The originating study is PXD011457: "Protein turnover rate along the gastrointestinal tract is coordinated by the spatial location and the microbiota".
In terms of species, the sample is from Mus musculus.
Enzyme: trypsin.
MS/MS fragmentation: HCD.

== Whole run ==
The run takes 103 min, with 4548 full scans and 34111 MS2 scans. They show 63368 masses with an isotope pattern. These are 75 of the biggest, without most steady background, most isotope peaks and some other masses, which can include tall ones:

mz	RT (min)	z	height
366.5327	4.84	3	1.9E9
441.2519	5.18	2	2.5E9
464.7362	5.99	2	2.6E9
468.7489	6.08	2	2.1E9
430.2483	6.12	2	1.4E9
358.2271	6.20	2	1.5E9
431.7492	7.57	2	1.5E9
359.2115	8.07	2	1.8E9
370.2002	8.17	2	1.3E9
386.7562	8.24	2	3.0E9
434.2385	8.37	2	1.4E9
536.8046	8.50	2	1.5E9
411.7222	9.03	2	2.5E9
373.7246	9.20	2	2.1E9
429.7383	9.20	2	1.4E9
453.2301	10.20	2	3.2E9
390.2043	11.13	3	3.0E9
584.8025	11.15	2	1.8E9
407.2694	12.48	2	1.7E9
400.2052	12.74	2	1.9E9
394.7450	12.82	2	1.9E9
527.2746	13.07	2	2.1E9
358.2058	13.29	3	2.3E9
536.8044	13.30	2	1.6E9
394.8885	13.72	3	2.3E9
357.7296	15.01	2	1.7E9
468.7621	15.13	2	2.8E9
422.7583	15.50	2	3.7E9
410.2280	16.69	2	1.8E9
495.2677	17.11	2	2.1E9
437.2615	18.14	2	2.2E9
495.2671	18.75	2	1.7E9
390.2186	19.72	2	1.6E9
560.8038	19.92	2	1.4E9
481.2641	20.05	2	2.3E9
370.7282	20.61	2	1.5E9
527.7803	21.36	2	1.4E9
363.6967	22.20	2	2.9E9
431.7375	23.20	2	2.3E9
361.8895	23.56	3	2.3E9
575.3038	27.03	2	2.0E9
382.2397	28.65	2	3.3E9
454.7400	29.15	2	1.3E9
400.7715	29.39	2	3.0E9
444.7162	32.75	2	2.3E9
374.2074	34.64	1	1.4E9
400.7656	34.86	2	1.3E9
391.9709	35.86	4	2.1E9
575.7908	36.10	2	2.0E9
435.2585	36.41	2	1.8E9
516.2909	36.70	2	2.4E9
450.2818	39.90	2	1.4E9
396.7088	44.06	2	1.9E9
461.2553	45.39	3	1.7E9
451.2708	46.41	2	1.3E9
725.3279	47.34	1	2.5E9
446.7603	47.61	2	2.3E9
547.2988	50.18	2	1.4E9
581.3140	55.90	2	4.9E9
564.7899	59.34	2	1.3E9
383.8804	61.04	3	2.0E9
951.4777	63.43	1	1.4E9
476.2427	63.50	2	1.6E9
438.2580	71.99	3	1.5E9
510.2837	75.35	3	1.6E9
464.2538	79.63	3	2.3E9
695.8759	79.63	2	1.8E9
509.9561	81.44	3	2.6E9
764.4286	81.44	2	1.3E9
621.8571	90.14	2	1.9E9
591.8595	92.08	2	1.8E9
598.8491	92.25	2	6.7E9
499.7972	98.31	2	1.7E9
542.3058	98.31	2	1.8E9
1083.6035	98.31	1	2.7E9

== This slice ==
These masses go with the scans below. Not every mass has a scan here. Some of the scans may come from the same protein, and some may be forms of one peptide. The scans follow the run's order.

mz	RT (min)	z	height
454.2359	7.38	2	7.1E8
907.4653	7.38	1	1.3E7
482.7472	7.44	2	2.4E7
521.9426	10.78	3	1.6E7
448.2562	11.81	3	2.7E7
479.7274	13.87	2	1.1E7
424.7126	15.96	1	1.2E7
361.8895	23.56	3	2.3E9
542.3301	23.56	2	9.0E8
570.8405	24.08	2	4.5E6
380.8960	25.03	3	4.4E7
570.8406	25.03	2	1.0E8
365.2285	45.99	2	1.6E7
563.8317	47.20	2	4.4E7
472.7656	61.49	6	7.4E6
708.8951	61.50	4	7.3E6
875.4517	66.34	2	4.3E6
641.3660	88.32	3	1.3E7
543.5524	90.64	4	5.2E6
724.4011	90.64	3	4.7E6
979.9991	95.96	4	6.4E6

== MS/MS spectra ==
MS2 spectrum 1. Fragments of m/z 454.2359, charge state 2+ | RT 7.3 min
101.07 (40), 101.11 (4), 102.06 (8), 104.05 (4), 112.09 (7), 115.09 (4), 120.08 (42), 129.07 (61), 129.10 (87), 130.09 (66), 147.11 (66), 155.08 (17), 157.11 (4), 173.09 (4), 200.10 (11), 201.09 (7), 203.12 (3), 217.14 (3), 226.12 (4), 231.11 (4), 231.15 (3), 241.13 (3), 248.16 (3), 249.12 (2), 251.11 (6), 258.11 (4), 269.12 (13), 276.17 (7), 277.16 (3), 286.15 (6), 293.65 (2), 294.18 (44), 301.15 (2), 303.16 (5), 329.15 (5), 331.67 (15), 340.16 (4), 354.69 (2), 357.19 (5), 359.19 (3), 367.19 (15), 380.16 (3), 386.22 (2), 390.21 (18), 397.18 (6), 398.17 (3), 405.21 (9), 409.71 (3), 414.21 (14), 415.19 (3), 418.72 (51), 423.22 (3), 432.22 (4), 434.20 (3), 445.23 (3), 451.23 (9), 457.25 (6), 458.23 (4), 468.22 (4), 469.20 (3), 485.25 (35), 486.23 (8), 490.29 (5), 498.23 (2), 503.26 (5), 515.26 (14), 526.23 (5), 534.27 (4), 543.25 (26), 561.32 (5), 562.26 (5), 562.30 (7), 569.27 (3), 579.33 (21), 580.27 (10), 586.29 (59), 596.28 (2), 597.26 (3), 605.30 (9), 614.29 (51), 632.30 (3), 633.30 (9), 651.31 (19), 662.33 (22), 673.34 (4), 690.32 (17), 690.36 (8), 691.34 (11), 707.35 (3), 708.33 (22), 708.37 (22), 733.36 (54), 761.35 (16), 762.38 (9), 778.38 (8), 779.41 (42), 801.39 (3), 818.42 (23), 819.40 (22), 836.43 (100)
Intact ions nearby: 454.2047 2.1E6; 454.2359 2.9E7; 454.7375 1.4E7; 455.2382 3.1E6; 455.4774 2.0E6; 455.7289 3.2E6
Peak labels:
y1: 147.11
y2: 294.18
y3: 423.22
y4: 579.33
y5: 708.37
y5(2+): 354.69
y6: 779.41
y6(2+): 390.21
y7: 836.43
y7(2+): 418.72
b2: 129.07
b3: 200.10
b4: 329.15
b5: 485.25
b6: 614.29
y1-H2O: 129.10
y1-NH3: 130.09
y2-H2O: 276.17
y2-NH3: 277.16
y3-H2O: 405.21
y4-H2O: 561.32
y4-NH3: 562.30
y5-H2O: 690.36
y5-NH3: 691.34
y6-NH3: 762.38
y7-H2O: 818.42
y7-NH3: 819.40
y7-H2O(2+): 409.71
b5-NH3: 468.22
b6-H2O: 596.28
b6-NH3: 597.26
a2: 101.07
a4: 301.15
a5: 457.25
a6: 586.29
parent-H2O(2+): 445.23
int(AE-CO): 173.09
int(AE): 201.09
int(GAE): 258.11
int(ER): 286.15
int(AER): 357.19
int(ERE-H2O): 397.18
int(GAER): 414.21
int(ERE): 415.19
int(AERE): 486.23
int(EREF): 562.26
imm(K): 101.11
imm(E): 102.06
imm(R-NH3): 112.09
imm(F): 120.08
Peptide candidates:
#1 AGAEREFK (confident)
Source protein: ADP/ATP translocase 2 (Slc25a5, P51881)

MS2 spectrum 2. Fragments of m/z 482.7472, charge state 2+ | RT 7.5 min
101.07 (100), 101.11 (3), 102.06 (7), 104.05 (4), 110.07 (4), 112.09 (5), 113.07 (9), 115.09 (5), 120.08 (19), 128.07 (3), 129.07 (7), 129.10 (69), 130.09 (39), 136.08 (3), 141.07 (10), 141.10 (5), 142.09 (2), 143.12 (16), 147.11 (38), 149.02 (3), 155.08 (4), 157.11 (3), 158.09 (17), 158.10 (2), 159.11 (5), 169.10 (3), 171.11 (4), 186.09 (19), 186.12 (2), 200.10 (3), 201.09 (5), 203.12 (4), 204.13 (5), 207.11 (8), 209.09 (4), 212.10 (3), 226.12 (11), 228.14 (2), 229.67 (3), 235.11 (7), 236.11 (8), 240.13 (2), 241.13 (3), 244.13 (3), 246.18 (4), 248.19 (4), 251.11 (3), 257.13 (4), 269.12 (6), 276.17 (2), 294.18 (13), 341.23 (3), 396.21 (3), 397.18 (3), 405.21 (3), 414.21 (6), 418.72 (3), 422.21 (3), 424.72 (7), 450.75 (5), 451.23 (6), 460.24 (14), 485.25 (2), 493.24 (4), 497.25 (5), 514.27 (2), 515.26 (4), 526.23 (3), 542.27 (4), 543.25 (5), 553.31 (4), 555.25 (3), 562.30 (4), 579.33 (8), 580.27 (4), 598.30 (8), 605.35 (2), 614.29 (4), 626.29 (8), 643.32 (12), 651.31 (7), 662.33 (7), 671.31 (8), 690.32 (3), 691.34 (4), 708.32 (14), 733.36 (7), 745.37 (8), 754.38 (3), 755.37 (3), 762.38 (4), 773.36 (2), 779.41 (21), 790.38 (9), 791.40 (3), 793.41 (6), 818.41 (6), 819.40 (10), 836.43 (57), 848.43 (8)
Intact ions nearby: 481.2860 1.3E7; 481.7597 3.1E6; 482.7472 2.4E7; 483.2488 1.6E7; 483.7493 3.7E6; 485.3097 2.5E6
Relative to scan 1, the neutral mass is about 57.02 Da heavier. The peaks in common include scan 1's y1, y2, y4, y6, y7 and y7(2+). Shifted by that mass: scan 1's b2 to 186.09, b3 to 257.13, b5 to 542.27, b6 to 671.31.
Peak labels:
y1: 147.11
y2: 294.18
y4: 579.33
y6: 779.41
y7: 836.43
y7(2+): 418.72
b1: 129.07
b2: 186.09
b3: 257.13
b5: 542.27
b6: 671.31
y1-H2O: 129.10
y1-NH3: 130.09
y2-H2O: 276.17
y3-H2O: 405.21
y4-NH3: 562.30
y5-NH3: 691.34
y6-NH3: 762.38
y7-H2O: 818.41
y7-NH3: 819.40
a1: 101.07
a2: 158.09
a5: 514.27
a6: 643.32
int(AE): 201.09
int(GAER): 414.21
imm(K): 101.11
imm(E): 102.06
imm(R-NH3): 112.09
imm(F): 120.08
Peptide candidates:
#1 (cam)-AGAEREFK (probable)
Source protein: ADP/ATP translocase 2 (Slc25a5, P51881)

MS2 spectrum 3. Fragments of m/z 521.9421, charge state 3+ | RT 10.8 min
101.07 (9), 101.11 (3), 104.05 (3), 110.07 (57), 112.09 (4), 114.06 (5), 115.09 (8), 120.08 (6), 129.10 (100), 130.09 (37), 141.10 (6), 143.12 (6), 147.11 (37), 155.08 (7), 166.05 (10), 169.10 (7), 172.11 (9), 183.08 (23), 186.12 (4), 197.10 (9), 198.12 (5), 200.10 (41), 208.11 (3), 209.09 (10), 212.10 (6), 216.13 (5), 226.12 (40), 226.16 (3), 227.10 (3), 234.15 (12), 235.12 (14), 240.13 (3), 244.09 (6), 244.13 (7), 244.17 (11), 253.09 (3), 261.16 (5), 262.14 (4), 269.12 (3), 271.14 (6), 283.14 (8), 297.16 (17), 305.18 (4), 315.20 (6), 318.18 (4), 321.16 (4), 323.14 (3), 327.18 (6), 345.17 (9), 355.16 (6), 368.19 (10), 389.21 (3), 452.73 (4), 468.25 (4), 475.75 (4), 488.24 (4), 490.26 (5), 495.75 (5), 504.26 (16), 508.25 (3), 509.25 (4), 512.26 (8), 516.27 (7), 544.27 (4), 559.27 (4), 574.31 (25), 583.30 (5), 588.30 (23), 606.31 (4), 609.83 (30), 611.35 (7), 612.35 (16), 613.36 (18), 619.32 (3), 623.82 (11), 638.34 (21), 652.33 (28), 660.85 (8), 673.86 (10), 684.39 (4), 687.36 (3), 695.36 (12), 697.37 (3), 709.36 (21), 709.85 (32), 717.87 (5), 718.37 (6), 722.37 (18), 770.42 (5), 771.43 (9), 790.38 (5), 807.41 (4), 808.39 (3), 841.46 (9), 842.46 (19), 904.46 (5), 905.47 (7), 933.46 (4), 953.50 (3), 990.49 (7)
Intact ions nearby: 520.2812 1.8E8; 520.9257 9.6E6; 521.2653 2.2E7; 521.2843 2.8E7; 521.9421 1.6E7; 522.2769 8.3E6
Peak labels:
y1: 147.11
y2: 261.16
y3: 318.18
y4: 389.21
y14(2+): 619.32
y15(2+): 697.37
b1: 114.06
b3: 327.18
b6: 512.26
b7: 583.30
b10(2+): 475.75
b11(2+): 504.26
b13(2+): 588.30
b14(2+): 623.82
b15(2+): 652.33
b16(2+): 709.36
y1-H2O: 129.10
y1-NH3: 130.09
y2-NH3: 244.13
y9-NH3: 808.39
b8-NH3: 722.37
b10-NH3: 933.46
b11-NH3: 990.49
b11-NH3(2+): 495.75
b12-NH3(2+): 544.27
parent-NH3(3+): 516.27
int(GAA): 200.10
int(GPA): 226.12
int(PAA): 240.13
int(PNG): 269.12
int(GPAA): 297.16
int(PNGPAA): 508.25
imm(K): 101.11
imm(R-NH3): 112.09
Peptide candidates:
#1 (ac)-AGRGGAARPNGPAAGNK (confident)
Source protein: Ras-related protein Rab-5C (Rab5c, P35278)

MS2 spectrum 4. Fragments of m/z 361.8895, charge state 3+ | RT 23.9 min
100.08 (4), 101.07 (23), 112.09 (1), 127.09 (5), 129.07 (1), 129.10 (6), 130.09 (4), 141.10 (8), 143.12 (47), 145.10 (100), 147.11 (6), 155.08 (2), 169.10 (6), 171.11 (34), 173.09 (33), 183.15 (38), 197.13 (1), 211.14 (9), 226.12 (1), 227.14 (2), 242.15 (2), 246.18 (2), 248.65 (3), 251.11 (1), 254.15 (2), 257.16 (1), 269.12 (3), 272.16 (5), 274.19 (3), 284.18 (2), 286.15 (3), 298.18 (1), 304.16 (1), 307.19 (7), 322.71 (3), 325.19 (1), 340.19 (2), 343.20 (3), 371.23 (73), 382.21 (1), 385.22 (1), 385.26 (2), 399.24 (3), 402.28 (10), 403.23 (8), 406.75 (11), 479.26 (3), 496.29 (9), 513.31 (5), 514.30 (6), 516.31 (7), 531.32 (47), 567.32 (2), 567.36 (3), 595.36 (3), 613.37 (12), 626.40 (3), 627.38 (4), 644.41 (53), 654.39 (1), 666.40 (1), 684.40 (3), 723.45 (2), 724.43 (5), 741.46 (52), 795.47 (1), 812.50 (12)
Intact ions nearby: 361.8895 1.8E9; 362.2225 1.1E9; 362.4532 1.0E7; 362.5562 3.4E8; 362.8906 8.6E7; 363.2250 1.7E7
Peak labels:
y1: 147.11
y2: 246.18
y3: 402.28
y4: 531.32
y5: 644.41
y5(2+): 322.71
y6: 741.46
y6(2+): 371.23
y7: 812.50
y7(2+): 406.75
b2: 173.09
b3: 272.16
b4: 343.20
y1-H2O: 129.10
y1-NH3: 130.09
y3-NH3: 385.26
y4-H2O: 513.31
y4-NH3: 514.30
y4-H2O(2+): 257.16
y5-H2O: 626.40
y5-NH3: 627.38
y6-H2O: 723.45
y6-NH3: 724.43
y7-NH3: 795.47
b2-H2O: 155.08
b3-H2O: 254.15
b4-H2O: 325.19
a2: 145.10
int(AP-CO): 141.10
int(AV-CO): 143.12
int(AP): 169.10
int(AV): 171.11
int(PI-CO): 183.15
int(PI): 211.14
int(AVA): 242.15
int(ER): 286.15
int(PIE): 340.19
int(ERV): 385.22
int(IER): 399.24
int(PIER): 496.29
int(PIERV): 595.36
imm(R-NH3): 112.09
Peptide candidates:
#1 TAVAPIERVK (confident)
Source protein: ADP/ATP translocase 2 (Slc25a5, P51881) (or a close relative)

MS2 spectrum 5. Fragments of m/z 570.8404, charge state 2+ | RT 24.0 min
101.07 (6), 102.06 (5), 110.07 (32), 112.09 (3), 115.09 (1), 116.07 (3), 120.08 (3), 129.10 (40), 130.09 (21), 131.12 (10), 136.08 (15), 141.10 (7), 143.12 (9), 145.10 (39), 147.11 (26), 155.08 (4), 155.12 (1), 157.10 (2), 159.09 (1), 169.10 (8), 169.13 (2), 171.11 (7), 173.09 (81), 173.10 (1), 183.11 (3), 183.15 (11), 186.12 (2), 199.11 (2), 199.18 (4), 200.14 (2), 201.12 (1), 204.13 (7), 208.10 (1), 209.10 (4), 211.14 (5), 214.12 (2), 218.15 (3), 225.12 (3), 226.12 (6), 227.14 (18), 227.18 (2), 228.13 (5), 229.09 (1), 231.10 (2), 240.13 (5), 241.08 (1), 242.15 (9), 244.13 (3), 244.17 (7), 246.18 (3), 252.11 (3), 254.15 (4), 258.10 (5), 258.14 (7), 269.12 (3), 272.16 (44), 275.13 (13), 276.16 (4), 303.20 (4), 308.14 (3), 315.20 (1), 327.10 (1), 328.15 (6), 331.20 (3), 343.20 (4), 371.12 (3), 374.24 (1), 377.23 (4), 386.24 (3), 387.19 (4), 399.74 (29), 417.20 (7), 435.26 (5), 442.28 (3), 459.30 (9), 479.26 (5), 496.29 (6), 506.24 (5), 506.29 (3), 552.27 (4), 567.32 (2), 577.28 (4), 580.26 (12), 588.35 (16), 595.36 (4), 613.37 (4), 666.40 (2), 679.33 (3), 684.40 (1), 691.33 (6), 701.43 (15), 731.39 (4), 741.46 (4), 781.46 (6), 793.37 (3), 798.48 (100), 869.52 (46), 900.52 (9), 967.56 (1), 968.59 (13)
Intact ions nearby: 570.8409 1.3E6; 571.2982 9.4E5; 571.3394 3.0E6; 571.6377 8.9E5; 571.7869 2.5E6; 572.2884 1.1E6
Peak labels: no assignments
Peptide candidates: no peptide assigned

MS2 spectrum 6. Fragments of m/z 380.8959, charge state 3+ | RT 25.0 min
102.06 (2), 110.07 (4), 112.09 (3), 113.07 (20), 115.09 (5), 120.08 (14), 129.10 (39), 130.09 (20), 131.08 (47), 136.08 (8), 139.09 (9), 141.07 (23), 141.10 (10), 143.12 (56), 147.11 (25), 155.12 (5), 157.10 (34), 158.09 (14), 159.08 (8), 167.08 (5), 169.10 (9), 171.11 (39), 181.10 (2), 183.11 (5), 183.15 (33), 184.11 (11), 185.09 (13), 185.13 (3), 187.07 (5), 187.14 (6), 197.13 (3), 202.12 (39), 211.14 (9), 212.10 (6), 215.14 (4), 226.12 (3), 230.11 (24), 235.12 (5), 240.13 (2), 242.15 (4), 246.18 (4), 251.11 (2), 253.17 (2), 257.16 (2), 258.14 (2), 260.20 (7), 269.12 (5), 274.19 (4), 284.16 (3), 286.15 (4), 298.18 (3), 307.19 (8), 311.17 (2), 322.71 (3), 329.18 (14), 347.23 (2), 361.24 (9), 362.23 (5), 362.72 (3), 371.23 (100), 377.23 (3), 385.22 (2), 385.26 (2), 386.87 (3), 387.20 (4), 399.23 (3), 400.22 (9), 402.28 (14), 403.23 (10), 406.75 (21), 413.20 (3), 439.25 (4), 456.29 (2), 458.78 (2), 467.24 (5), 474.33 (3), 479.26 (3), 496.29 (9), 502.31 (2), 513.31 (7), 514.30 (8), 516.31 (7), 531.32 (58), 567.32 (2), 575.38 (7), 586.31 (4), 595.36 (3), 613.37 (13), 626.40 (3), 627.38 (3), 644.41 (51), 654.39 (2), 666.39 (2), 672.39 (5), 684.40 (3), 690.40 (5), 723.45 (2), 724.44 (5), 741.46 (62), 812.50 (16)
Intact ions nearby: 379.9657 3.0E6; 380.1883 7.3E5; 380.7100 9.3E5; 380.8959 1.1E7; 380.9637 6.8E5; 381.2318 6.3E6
Against scan 4, the neutral mass is about 57.02 Da heavier. Recurring here: that scan's y3, y4, y5, y5(2+), y6, y6(2+), y7 and y7(2+). Moved by the same mass: scan 4's b2 to 230.11, b3 to 329.18, b4 to 400.22.
Peak labels:
y1: 147.11
y2: 246.18
y3: 402.28
y4: 531.32
y5: 644.41
y5(2+): 322.71
y6: 741.46
y6(2+): 371.23
y7: 812.50
y7(2+): 406.75
y8(2+): 456.29
b1: 159.08
b2: 230.11
b3: 329.18
b4: 400.22
y1-H2O: 129.10
y1-NH3: 130.09
y3-NH3: 385.26
y4-H2O: 513.31
y4-NH3: 514.30
y4-H2O(2+): 257.16
y5-H2O: 626.40
y5-NH3: 627.38
y6-H2O: 723.45
y6-NH3: 724.44
y6-H2O(2+): 362.23
y6-NH3(2+): 362.72
b2-H2O: 212.10
b3-H2O: 311.17
b5-H2O: 479.26
b8-H2O(2+): 439.25
a1: 131.08
a2: 202.12
int(AP-CO): 141.10
int(AV-CO): 143.12
int(AP): 169.10
int(AV): 171.11
int(PI-CO): 183.15
int(PI): 211.14
int(AVA): 242.15
int(ER): 286.15
int(ERV): 385.22
int(IER): 399.23
int(PIER): 496.29
int(PIERV): 595.36
imm(E): 102.06
imm(R-NH3): 112.09
Peptide candidates:
#1 (cam)-TAVAPIERVK (probable)
Source protein: ADP/ATP translocase 2 (Slc25a5, P51881) (or a close relative)

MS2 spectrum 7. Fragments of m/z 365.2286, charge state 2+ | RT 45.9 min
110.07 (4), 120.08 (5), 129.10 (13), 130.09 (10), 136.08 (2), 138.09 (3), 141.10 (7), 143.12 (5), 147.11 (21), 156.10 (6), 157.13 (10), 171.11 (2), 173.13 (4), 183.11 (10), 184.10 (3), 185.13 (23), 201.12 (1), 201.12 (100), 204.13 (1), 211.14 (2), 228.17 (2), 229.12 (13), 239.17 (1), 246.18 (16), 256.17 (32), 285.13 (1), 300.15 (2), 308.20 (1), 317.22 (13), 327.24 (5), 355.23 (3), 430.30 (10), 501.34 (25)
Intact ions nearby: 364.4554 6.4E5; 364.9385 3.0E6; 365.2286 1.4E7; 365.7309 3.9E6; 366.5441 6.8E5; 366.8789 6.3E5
Peak labels:
y1: 147.11
y2: 246.18
y3: 317.22
y4: 430.30
y5: 501.34
b2: 229.12
b3: 300.15
y1-H2O: 129.10
y1-NH3: 130.09
y2-H2O: 228.17
a2: 201.12
int(AV-CO): 143.12
int(LA-CO): 157.13
int(AV): 171.11
int(LA): 185.13
int(ALA): 256.17
int(ALAV): 355.23
Peptide candidates:
#1 DLALAVK (confident)
Source protein: Tetratricopeptide repeat protein 38 (Ttc38, A3KMP2)

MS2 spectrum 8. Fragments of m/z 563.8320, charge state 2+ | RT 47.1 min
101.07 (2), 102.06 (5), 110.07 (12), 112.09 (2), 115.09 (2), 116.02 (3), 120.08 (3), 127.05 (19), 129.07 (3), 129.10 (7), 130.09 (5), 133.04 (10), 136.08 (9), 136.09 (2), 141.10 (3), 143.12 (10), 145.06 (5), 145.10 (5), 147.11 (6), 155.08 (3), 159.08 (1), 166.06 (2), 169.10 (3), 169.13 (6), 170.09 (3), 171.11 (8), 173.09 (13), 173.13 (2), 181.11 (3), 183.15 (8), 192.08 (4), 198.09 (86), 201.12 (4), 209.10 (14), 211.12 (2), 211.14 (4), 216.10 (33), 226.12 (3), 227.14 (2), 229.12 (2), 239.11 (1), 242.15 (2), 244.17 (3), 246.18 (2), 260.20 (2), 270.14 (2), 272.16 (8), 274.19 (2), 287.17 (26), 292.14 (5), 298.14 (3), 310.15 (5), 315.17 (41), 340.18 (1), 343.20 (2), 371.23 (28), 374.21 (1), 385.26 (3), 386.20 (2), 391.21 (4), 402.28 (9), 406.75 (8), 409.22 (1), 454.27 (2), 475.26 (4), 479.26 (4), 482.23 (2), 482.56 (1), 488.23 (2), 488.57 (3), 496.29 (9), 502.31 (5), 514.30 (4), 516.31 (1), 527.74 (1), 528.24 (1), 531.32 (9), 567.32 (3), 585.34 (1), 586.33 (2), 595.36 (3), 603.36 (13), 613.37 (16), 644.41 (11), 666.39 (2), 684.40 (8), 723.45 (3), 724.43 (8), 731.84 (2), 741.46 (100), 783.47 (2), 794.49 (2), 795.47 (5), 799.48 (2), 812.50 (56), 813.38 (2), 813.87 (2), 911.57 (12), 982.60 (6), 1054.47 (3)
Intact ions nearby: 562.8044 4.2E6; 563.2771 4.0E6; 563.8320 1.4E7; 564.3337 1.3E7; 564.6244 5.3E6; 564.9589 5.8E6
Against scan 6, this peptide measures about 14.02 Da lighter. Shared peaks include scan 6's y2, y3, y4, y5, y6, y6(2+), y7 and y7(2+). Moved by the same mass: scan 6's b1 to 145.06, b2 to 216.10, b3 to 315.17, b4 to 386.20.
Peak labels:
y1: 147.11
y2: 246.18
y3: 402.28
y4: 531.32
y5: 644.41
y6: 741.46
y6(2+): 371.23
y7: 812.50
y7(2+): 406.75
y8: 911.57
y9: 982.60
b1: 145.06
b2: 216.10
b3: 315.17
b4: 386.20
y1-H2O: 129.10
y1-NH3: 130.09
y3-NH3: 385.26
y4-NH3: 514.30
y6-H2O: 723.45
y6-NH3: 724.43
y7-H2O: 794.49
y7-NH3: 795.47
b2-H2O: 198.09
a3: 287.17
int(AP-CO): 141.10
int(AV-CO): 143.12
int(AP): 169.10
int(AV): 171.11
int(PI-CO): 183.15
int(PI): 211.14
int(AVA): 242.15
int(PIE): 340.18
int(PIER): 496.29
int(PIERV): 595.36
imm(E): 102.06
imm(R-NH3): 112.09
Peptide candidates:
#1 (carb)-TAVAPIERVK (probable)
Source protein: ADP/ATP translocase 2 (Slc25a5, P51881) (or a close relative)

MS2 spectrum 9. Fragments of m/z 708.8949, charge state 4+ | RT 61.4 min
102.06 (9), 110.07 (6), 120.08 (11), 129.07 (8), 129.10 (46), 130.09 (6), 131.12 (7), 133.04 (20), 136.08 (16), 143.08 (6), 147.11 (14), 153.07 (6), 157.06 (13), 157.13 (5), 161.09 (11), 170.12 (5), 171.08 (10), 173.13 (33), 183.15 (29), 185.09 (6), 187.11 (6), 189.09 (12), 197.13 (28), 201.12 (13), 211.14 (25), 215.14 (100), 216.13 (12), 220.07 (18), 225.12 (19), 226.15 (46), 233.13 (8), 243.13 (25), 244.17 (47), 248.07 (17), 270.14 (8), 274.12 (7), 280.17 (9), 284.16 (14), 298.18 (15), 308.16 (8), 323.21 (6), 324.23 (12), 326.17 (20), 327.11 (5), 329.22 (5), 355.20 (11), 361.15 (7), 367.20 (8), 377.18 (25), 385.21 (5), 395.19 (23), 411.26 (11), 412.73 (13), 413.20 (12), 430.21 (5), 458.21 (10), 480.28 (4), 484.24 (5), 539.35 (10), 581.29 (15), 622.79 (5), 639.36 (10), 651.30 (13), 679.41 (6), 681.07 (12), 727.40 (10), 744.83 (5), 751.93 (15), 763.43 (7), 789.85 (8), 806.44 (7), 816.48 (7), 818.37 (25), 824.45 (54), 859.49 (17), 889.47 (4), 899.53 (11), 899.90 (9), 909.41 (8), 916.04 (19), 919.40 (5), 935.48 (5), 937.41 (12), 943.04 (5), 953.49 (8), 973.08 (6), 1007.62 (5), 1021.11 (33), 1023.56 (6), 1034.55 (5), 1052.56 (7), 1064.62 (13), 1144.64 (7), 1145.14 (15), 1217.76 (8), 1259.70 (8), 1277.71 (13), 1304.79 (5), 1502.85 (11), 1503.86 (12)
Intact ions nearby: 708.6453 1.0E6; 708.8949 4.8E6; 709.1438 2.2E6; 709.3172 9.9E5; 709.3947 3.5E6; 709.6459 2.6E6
Peak labels:
y1: 147.11
y2: 244.17
y3(2+): 187.11
y6: 727.40
y7: 824.45
y7(2+): 412.73
y8: 953.49
y9: 1052.56
y11: 1277.71
y11(2+): 639.36
y13: 1502.85
y13(2+): 751.93
y15(2+): 859.49
y16(2+): 916.04
y18(2+): 1021.11
y18(3+): 681.07
y19(2+): 1064.62
y20(2+): 1144.64
y20(3+): 763.43
b2: 243.13
y1-H2O: 129.10
y1-NH3: 130.09
y2-H2O: 226.15
y3-H2O: 355.20
y4-H2O: 484.24
y7-H2O: 806.44
y8-H2O: 935.48
y9-H2O: 1034.55
y11-H2O: 1259.70
b2-H2O: 225.12
b3-H2O: 326.17
b4-H2O: 413.20
a1: 102.06
a2: 215.14
int(TS-CO): 161.09
int(TS-H2O): 171.08
int(SI-CO): 173.13
int(PI-CO): 183.15
int(SP): 185.09
int(TS): 189.09
int(SI): 201.12
int(PI): 211.14
int(SK): 216.13
int(C(cam)S-CO): 220.07
int(C(cam)S): 248.07
int(IC(cam)): 274.12
int(SPI-H2O): 280.17
int(SPI): 298.18
int(PKP): 323.21
int(PII): 324.23
int(ISK): 329.22
int(SIC(cam)): 361.15
int(SPII): 411.26
int(IC(cam)SP): 458.21
int(PIISK): 539.35
int(PPKEE): 581.29
int(PKPKVE): 679.41
imm(C(cam)): 133.04
y20(2+) 13C: 1145.14
y13 13C: 1503.86
Peptide candidates:
#1 ELTSIC(cam)SPIISKPKPKVEPPKEEPK with an M+1 precursor (confident)
Source protein: Heat shock 70 kDa protein 4 (Hspa4, Q61316)

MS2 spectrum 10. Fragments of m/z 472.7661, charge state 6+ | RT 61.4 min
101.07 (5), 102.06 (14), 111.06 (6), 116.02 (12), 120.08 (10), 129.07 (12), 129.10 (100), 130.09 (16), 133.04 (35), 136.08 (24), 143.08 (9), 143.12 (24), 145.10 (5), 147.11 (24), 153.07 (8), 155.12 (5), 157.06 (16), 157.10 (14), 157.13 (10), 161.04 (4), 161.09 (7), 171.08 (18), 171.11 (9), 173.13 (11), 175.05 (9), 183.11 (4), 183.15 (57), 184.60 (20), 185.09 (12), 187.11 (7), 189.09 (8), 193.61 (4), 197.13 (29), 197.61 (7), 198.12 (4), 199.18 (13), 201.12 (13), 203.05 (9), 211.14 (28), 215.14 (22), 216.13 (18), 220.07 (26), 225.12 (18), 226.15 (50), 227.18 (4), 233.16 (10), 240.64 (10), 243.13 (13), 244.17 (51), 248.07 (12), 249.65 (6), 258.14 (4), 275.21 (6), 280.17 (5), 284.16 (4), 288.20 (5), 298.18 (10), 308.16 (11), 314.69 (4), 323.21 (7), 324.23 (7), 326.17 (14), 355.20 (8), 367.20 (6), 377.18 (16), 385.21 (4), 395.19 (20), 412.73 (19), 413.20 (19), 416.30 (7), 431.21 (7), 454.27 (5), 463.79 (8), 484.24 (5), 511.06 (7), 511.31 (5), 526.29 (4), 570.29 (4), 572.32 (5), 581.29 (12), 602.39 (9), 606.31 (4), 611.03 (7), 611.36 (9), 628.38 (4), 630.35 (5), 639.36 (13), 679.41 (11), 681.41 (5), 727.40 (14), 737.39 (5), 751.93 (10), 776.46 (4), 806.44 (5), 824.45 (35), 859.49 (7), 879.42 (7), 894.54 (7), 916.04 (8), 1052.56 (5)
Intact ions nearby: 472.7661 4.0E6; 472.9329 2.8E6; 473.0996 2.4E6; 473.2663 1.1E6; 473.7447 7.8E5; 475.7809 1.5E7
Peak labels:
y1: 147.11
y2: 244.17
y3(2+): 187.11
y5: 630.35
y6: 727.40
y7: 824.45
y7(2+): 412.73
y9: 1052.56
y11(2+): 639.36
y13(2+): 751.93
y15(2+): 859.49
y16(2+): 916.04
y16(3+): 611.03
b2: 243.13
b4: 431.21
y1-H2O: 129.10
y1-NH3: 130.09
y2-H2O: 226.15
y3-H2O: 355.20
y4-H2O: 484.24
y7-H2O: 806.44
b2-H2O: 225.12
b3-H2O: 326.17
b4-H2O: 413.20
b5-H2O: 526.29
a1: 102.06
a2: 215.14
int(SPI-H2O): 280.17
int(SPI): 298.18
int(PKP): 323.21
int(PII): 324.23
int(PKVE): 454.27
int(PPKEE): 581.29
int(PKPKVE): 679.41
imm(C(cam)): 133.04
y16(3+) 13C: 611.36
Peptide candidates:
#1 ELTSIC(cam)SPIISKPKPKVEPPKEEPK (confident)
Source protein: Heat shock 70 kDa protein 4 (Hspa4, Q61316)

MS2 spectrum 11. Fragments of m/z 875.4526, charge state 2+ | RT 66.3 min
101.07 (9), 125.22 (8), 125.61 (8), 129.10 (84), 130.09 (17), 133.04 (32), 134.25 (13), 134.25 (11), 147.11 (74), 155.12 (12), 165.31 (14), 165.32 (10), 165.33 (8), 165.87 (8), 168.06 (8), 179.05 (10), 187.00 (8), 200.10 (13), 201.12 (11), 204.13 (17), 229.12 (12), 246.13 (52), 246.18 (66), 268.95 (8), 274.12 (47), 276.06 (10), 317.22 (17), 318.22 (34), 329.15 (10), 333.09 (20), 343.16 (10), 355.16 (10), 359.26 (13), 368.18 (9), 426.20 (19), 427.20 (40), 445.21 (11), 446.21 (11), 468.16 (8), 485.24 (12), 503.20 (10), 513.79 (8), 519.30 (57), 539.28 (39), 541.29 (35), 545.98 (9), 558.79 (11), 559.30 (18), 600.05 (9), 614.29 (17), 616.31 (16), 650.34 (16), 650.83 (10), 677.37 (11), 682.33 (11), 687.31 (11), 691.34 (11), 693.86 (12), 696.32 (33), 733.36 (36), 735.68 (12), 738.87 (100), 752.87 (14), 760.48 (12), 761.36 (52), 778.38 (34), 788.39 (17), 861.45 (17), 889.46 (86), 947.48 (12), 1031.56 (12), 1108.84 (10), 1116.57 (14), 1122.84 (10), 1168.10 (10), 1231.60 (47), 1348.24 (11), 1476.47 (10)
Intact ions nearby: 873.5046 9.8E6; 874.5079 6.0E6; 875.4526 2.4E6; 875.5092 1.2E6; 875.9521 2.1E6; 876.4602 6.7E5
Against scan 1, the neutral mass is about 842.43 Da heavier. Shared peaks include scan 1's b3, b4, b5, b6 and y1.
Peak labels:
y1: 147.11
y2: 246.18
y3: 359.26
y4: 519.30
y6: 691.34
y8: 861.45
b3: 200.10
b4: 329.15
b5: 485.24
b6: 614.29
b7: 761.36
b8: 889.46
b11: 1116.57
b11(2+): 558.79
b12: 1231.60
b12(2+): 616.31
b13(2+): 696.32
b14(2+): 752.87
y1-H2O: 129.10
y1-NH3: 130.09
b13-H2O(2+): 687.31
a2: 101.07
a7: 733.36
int(GDC(cam)): 333.09
int(GLGD): 343.16
imm(C(cam)): 133.04
Peptide candidates:
#1 AGAEREFKGLGDC(cam)LVK (confident)
Source protein: ADP/ATP translocase 2 (Slc25a5, P51881)

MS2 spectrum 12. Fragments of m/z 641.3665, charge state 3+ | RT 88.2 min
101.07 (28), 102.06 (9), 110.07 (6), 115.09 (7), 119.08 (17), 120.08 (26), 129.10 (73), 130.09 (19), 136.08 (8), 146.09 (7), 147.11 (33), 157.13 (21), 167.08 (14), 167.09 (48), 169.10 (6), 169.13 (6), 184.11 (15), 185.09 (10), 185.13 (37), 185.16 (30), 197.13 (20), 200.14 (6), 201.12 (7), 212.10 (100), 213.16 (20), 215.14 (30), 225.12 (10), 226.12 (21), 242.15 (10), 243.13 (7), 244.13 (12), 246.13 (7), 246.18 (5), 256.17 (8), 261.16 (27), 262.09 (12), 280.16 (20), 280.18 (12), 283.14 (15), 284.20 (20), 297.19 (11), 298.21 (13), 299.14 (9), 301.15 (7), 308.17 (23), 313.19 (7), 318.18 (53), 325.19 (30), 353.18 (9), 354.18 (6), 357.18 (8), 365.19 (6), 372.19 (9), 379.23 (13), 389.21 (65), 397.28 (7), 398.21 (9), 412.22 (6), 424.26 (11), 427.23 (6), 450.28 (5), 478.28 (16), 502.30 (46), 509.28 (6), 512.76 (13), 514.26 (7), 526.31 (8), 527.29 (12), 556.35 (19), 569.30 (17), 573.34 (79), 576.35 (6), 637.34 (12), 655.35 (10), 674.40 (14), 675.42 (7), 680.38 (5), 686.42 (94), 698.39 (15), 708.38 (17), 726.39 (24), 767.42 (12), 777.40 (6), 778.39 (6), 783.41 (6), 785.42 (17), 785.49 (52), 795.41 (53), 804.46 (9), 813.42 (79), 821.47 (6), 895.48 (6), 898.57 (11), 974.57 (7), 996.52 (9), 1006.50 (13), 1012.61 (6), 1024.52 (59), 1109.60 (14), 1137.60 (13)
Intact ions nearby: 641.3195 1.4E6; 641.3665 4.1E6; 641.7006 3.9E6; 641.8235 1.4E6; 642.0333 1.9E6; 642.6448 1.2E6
Peak labels:
y1: 147.11
y2: 261.16
y3: 318.18
y4: 389.21
y5: 502.30
y6: 573.34
y7: 686.42
y8: 785.49
y9: 898.57
y10: 1012.61
y14(2+): 698.39
b2: 243.13
b4: 527.29
b5: 655.35
b6: 726.39
b7: 813.42
b9: 1024.52
b9(2+): 512.76
b10: 1137.60
b10(2+): 569.30
y1-H2O: 129.10
y1-NH3: 130.09
y2-NH3: 244.13
y3-NH3: 301.15
y4-NH3: 372.19
b2-H2O: 225.12
b3-H2O: 353.18
b4-H2O: 509.28
b5-H2O: 637.34
b6-H2O: 708.38
b7-H2O: 795.41
b7-H2O(2+): 398.21
b9-H2O: 1006.50
a1: 102.06
a2: 215.14
a7: 785.42
a9: 996.52
a10: 1109.60
int(IA-CO): 157.13
int(SP-H2O): 167.08
int(PN-CO): 184.11
int(SP): 185.09
int(IA): 185.13
int(IV-CO): 185.16
int(PN): 212.10
int(IV): 213.16
int(LQ): 242.15
int(ALA): 256.17
int(VIA): 284.20
int(IAL): 298.21
int(SPN): 299.14
int(ALAG): 313.19
int(PNI): 325.19
int(IVIA): 397.28
int(SPNI): 412.22
int(PNIV): 424.26
int(LQRQ): 526.31
imm(Q): 101.07
Peptide candidates:
#1 ELQRQASPNIVIALAGNK (confident)
Source protein: Ras-related protein Rab-5C (Rab5c, P35278)

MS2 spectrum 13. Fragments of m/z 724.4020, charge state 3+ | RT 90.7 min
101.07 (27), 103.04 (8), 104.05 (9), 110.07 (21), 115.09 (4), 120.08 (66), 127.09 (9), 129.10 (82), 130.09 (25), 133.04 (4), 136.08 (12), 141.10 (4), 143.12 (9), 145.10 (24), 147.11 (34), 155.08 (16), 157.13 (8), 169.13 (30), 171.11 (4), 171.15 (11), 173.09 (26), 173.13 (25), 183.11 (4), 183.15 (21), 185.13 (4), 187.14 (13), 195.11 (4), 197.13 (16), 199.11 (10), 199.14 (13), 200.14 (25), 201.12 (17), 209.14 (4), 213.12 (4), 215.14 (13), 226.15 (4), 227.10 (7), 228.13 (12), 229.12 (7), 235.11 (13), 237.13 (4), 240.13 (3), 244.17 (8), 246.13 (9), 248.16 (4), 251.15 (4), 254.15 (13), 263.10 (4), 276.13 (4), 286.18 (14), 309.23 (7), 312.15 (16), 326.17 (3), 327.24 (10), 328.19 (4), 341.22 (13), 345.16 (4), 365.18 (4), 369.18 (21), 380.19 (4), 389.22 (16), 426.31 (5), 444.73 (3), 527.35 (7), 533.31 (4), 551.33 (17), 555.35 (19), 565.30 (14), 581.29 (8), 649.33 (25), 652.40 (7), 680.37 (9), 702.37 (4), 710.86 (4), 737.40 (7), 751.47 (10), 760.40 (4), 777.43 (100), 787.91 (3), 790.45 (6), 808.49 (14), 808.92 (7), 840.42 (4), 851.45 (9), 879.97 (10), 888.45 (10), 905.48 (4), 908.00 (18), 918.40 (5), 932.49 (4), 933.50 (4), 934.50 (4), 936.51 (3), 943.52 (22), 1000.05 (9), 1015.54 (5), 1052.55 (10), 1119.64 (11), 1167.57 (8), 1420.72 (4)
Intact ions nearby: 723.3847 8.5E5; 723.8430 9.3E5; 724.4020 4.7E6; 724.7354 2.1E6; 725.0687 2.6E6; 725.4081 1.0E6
Peak labels:
y1: 147.11
y4: 551.33
y5: 680.37
y6: 777.43
y6(2+): 389.22
y7: 905.48
y8: 1052.55
y9: 1167.57
y12: 1420.72
y12(2+): 710.86
y13(2+): 760.40
y14(2+): 808.92
b3: 327.24
b4: 426.31
b5: 555.35
b6: 652.40
b7: 751.47
b8: 808.49
b11: 1119.64
y1-H2O: 129.10
y1-NH3: 130.09
y7-NH3: 888.45
y7-NH3(2+): 444.73
b3-H2O: 309.23
a5: 527.35
int(PVG): 254.15
int(PVD): 312.15
int(VEP): 326.17
int(VVE): 328.19
int(GPVD): 369.18
int(PVGPVD): 565.30
imm(Q): 101.07
imm(F): 120.08
Peptide candidates:
#1 KVVVEPVGPVDFQPETFRK (confident)
Source protein: Large ribosomal subunit protein mL37 (Mrpl37, Q921S7)

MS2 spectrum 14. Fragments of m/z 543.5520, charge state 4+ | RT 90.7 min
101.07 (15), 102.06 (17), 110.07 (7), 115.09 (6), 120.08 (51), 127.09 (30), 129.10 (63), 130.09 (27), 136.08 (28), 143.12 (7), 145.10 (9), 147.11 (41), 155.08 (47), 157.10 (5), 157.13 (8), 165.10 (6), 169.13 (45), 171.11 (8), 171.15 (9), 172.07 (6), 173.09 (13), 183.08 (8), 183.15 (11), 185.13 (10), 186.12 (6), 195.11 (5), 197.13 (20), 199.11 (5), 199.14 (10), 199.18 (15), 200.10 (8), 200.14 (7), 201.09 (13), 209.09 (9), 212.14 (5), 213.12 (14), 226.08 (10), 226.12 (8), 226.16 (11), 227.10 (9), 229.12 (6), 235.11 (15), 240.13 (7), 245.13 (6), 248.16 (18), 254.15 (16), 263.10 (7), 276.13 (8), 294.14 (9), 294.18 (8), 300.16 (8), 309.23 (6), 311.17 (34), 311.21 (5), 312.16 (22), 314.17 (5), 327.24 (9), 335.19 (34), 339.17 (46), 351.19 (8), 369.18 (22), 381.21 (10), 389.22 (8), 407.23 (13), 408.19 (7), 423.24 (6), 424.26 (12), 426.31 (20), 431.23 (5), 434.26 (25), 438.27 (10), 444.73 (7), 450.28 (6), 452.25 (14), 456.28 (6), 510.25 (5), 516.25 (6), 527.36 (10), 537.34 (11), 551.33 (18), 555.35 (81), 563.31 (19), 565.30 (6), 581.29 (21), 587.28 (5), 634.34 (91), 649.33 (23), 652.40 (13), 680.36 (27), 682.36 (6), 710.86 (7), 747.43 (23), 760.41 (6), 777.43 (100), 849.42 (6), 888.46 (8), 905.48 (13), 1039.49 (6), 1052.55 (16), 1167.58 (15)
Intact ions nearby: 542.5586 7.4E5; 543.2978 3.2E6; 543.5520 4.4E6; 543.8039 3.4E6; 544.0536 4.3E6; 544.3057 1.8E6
The same neutral mass as scan 13, at another charge and at about the same time. Shared peaks include scan 13's y1, y4, y6, y6(2+), y7, y8, y9 and y12(2+).
Peak labels:
y1: 147.11
y3: 450.28
y4: 551.33
y6: 777.43
y6(2+): 389.22
y7: 905.48
y8: 1052.55
y9: 1167.58
y11(2+): 682.36
y12(2+): 710.86
b3: 327.24
b4: 426.31
b5: 555.35
b6: 652.40
y1-H2O: 129.10
y1-NH3: 130.09
y7-NH3: 888.46
y7-NH3(2+): 444.73
b3-H2O: 309.23
b5-H2O: 537.34
a5: 527.36
int(PVG): 254.15
int(PVD): 312.16
int(GPVD): 369.18
int(PVGPVD): 565.30
int(PVDFQ): 587.28
imm(Q): 101.07
imm(E): 102.06
imm(F): 120.08
Peptide candidates:
#1 KVVVEPVGPVDFQPETFRK (confident)
Source protein: Large ribosomal subunit protein mL37 (Mrpl37, Q921S7)

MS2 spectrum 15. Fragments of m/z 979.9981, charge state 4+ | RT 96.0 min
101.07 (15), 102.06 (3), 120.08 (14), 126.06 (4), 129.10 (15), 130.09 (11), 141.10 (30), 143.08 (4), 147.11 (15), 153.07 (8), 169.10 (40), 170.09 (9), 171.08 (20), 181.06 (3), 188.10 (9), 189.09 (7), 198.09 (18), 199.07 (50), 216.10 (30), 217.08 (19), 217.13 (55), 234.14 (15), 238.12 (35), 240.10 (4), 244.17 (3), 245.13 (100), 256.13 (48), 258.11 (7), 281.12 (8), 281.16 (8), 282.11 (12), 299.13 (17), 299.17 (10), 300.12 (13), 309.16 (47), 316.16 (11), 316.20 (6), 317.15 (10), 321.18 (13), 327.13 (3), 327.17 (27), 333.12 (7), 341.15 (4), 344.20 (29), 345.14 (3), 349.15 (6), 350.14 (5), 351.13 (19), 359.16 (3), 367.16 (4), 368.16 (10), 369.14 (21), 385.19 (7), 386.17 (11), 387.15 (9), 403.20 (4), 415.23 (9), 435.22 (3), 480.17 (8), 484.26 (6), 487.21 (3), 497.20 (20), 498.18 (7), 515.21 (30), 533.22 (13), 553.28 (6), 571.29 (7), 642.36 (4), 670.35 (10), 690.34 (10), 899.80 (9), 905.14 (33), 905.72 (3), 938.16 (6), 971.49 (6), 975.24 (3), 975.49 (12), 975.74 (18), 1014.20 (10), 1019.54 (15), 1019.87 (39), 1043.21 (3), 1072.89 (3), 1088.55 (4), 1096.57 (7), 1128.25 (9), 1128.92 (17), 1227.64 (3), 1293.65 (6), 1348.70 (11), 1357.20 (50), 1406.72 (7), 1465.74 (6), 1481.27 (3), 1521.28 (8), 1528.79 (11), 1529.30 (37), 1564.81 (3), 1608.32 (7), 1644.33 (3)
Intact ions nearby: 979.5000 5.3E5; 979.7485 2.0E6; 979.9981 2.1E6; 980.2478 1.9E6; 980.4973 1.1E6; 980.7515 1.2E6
Peak labels:
y1: 147.11
y2: 234.14
y3: 321.18
y4: 435.22
y7: 690.34
y11: 1088.55
y28(2+): 1357.20
y28(3+): 905.14
y29(2+): 1406.72
y29(3+): 938.16
y31(2+): 1528.79
y31(3+): 1019.54
y32(3+): 1043.21
y35(3+): 1128.25
b2: 216.10
b3: 317.15
b5: 533.22
b30(3+): 975.49
y1-H2O: 129.10
y1-NH3: 130.09
y12-NH3: 1227.64
y28-NH3(2+): 1348.70
b2-H2O: 198.09
b2-NH3: 199.07
b3-H2O: 299.13
b3-NH3: 300.12
b4-H2O: 386.17
b4-NH3: 387.15
b5-H2O: 515.21
a1: 101.07
a2: 188.10
parent-NH3(4+): 975.24
int(PAS-H2O): 238.12
int(PAS): 256.13
int(APF): 316.16
int(PASA): 327.17
int(PFV): 344.20
int(FSGG): 349.15
int(SAPF): 403.20
int(APFV): 415.23
int(PASAPF): 571.29
imm(E): 102.06
imm(F): 120.08
y31(3+) 13C: 1019.87
y31(2+) 13C: 1529.30
Peptide candidates:
#1 QSTSEPASAPFVPFSGGGQRLGGPSASLRPLTSPSANSSK with an M+2 precursor (probable)
Source protein: Tether containing UBX domain for GLUT4 (Aspscr1, Q8VBT9)

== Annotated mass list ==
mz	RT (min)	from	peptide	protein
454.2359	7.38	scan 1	AGAEREFK	Slc25a5
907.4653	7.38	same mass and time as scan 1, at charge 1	AGAEREFK	Slc25a5
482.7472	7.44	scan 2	(cam)-AGAEREFK	Slc25a5
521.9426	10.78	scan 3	(ac)-AGRGGAARPNGPAAGNK	Rab5c
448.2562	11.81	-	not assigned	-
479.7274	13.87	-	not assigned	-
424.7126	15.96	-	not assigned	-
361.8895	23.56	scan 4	TAVAPIERVK	Slc25a5 (or a close relative)
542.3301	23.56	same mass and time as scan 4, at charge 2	TAVAPIERVK	Slc25a5 (or a close relative)
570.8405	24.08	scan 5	not assigned	-
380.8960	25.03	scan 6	(cam)-TAVAPIERVK	Slc25a5 (or a close relative)
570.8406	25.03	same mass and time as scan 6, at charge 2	(cam)-TAVAPIERVK	Slc25a5 (or a close relative)
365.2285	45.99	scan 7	DLALAVK	Ttc38
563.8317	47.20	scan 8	(carb)-TAVAPIERVK	Slc25a5 (or a close relative)
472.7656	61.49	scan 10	ELTSIC(cam)SPIISKPKPKVEPPKEEPK	Hspa4
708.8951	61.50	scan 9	ELTSIC(cam)SPIISKPKPKVEPPKEEPK with an M+1 precursor	Hspa4
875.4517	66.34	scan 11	AGAEREFKGLGDC(cam)LVK	Slc25a5
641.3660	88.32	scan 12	ELQRQASPNIVIALAGNK	Rab5c
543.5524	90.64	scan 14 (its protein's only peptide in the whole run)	KVVVEPVGPVDFQPETFRK	Mrpl37 (rests on one peptide)
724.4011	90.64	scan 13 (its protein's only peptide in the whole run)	KVVVEPVGPVDFQPETFRK	Mrpl37 (rests on one peptide)
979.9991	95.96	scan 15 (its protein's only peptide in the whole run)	QSTSEPASAPFVPFSGGGQRLGGPSASLRPLTSPSANSSK with an M+2 precursor	Aspscr1 (rests on one peptide)

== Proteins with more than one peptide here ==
- Scans 1, 2, 4, 6, 8 and 11: 3 peptides of ADP/ATP translocase 2 (Slc25a5, P51881). These scans cover residues 24-33 and 148-163 of its 298 residues. 1 of the peptides could also come from a close relative.
- Scans 3 and 12: 2 peptides of Ras-related protein Rab-5C (Rab5c, P35278). These scans cover residues 2-18 and 118-135 of its 216 residues.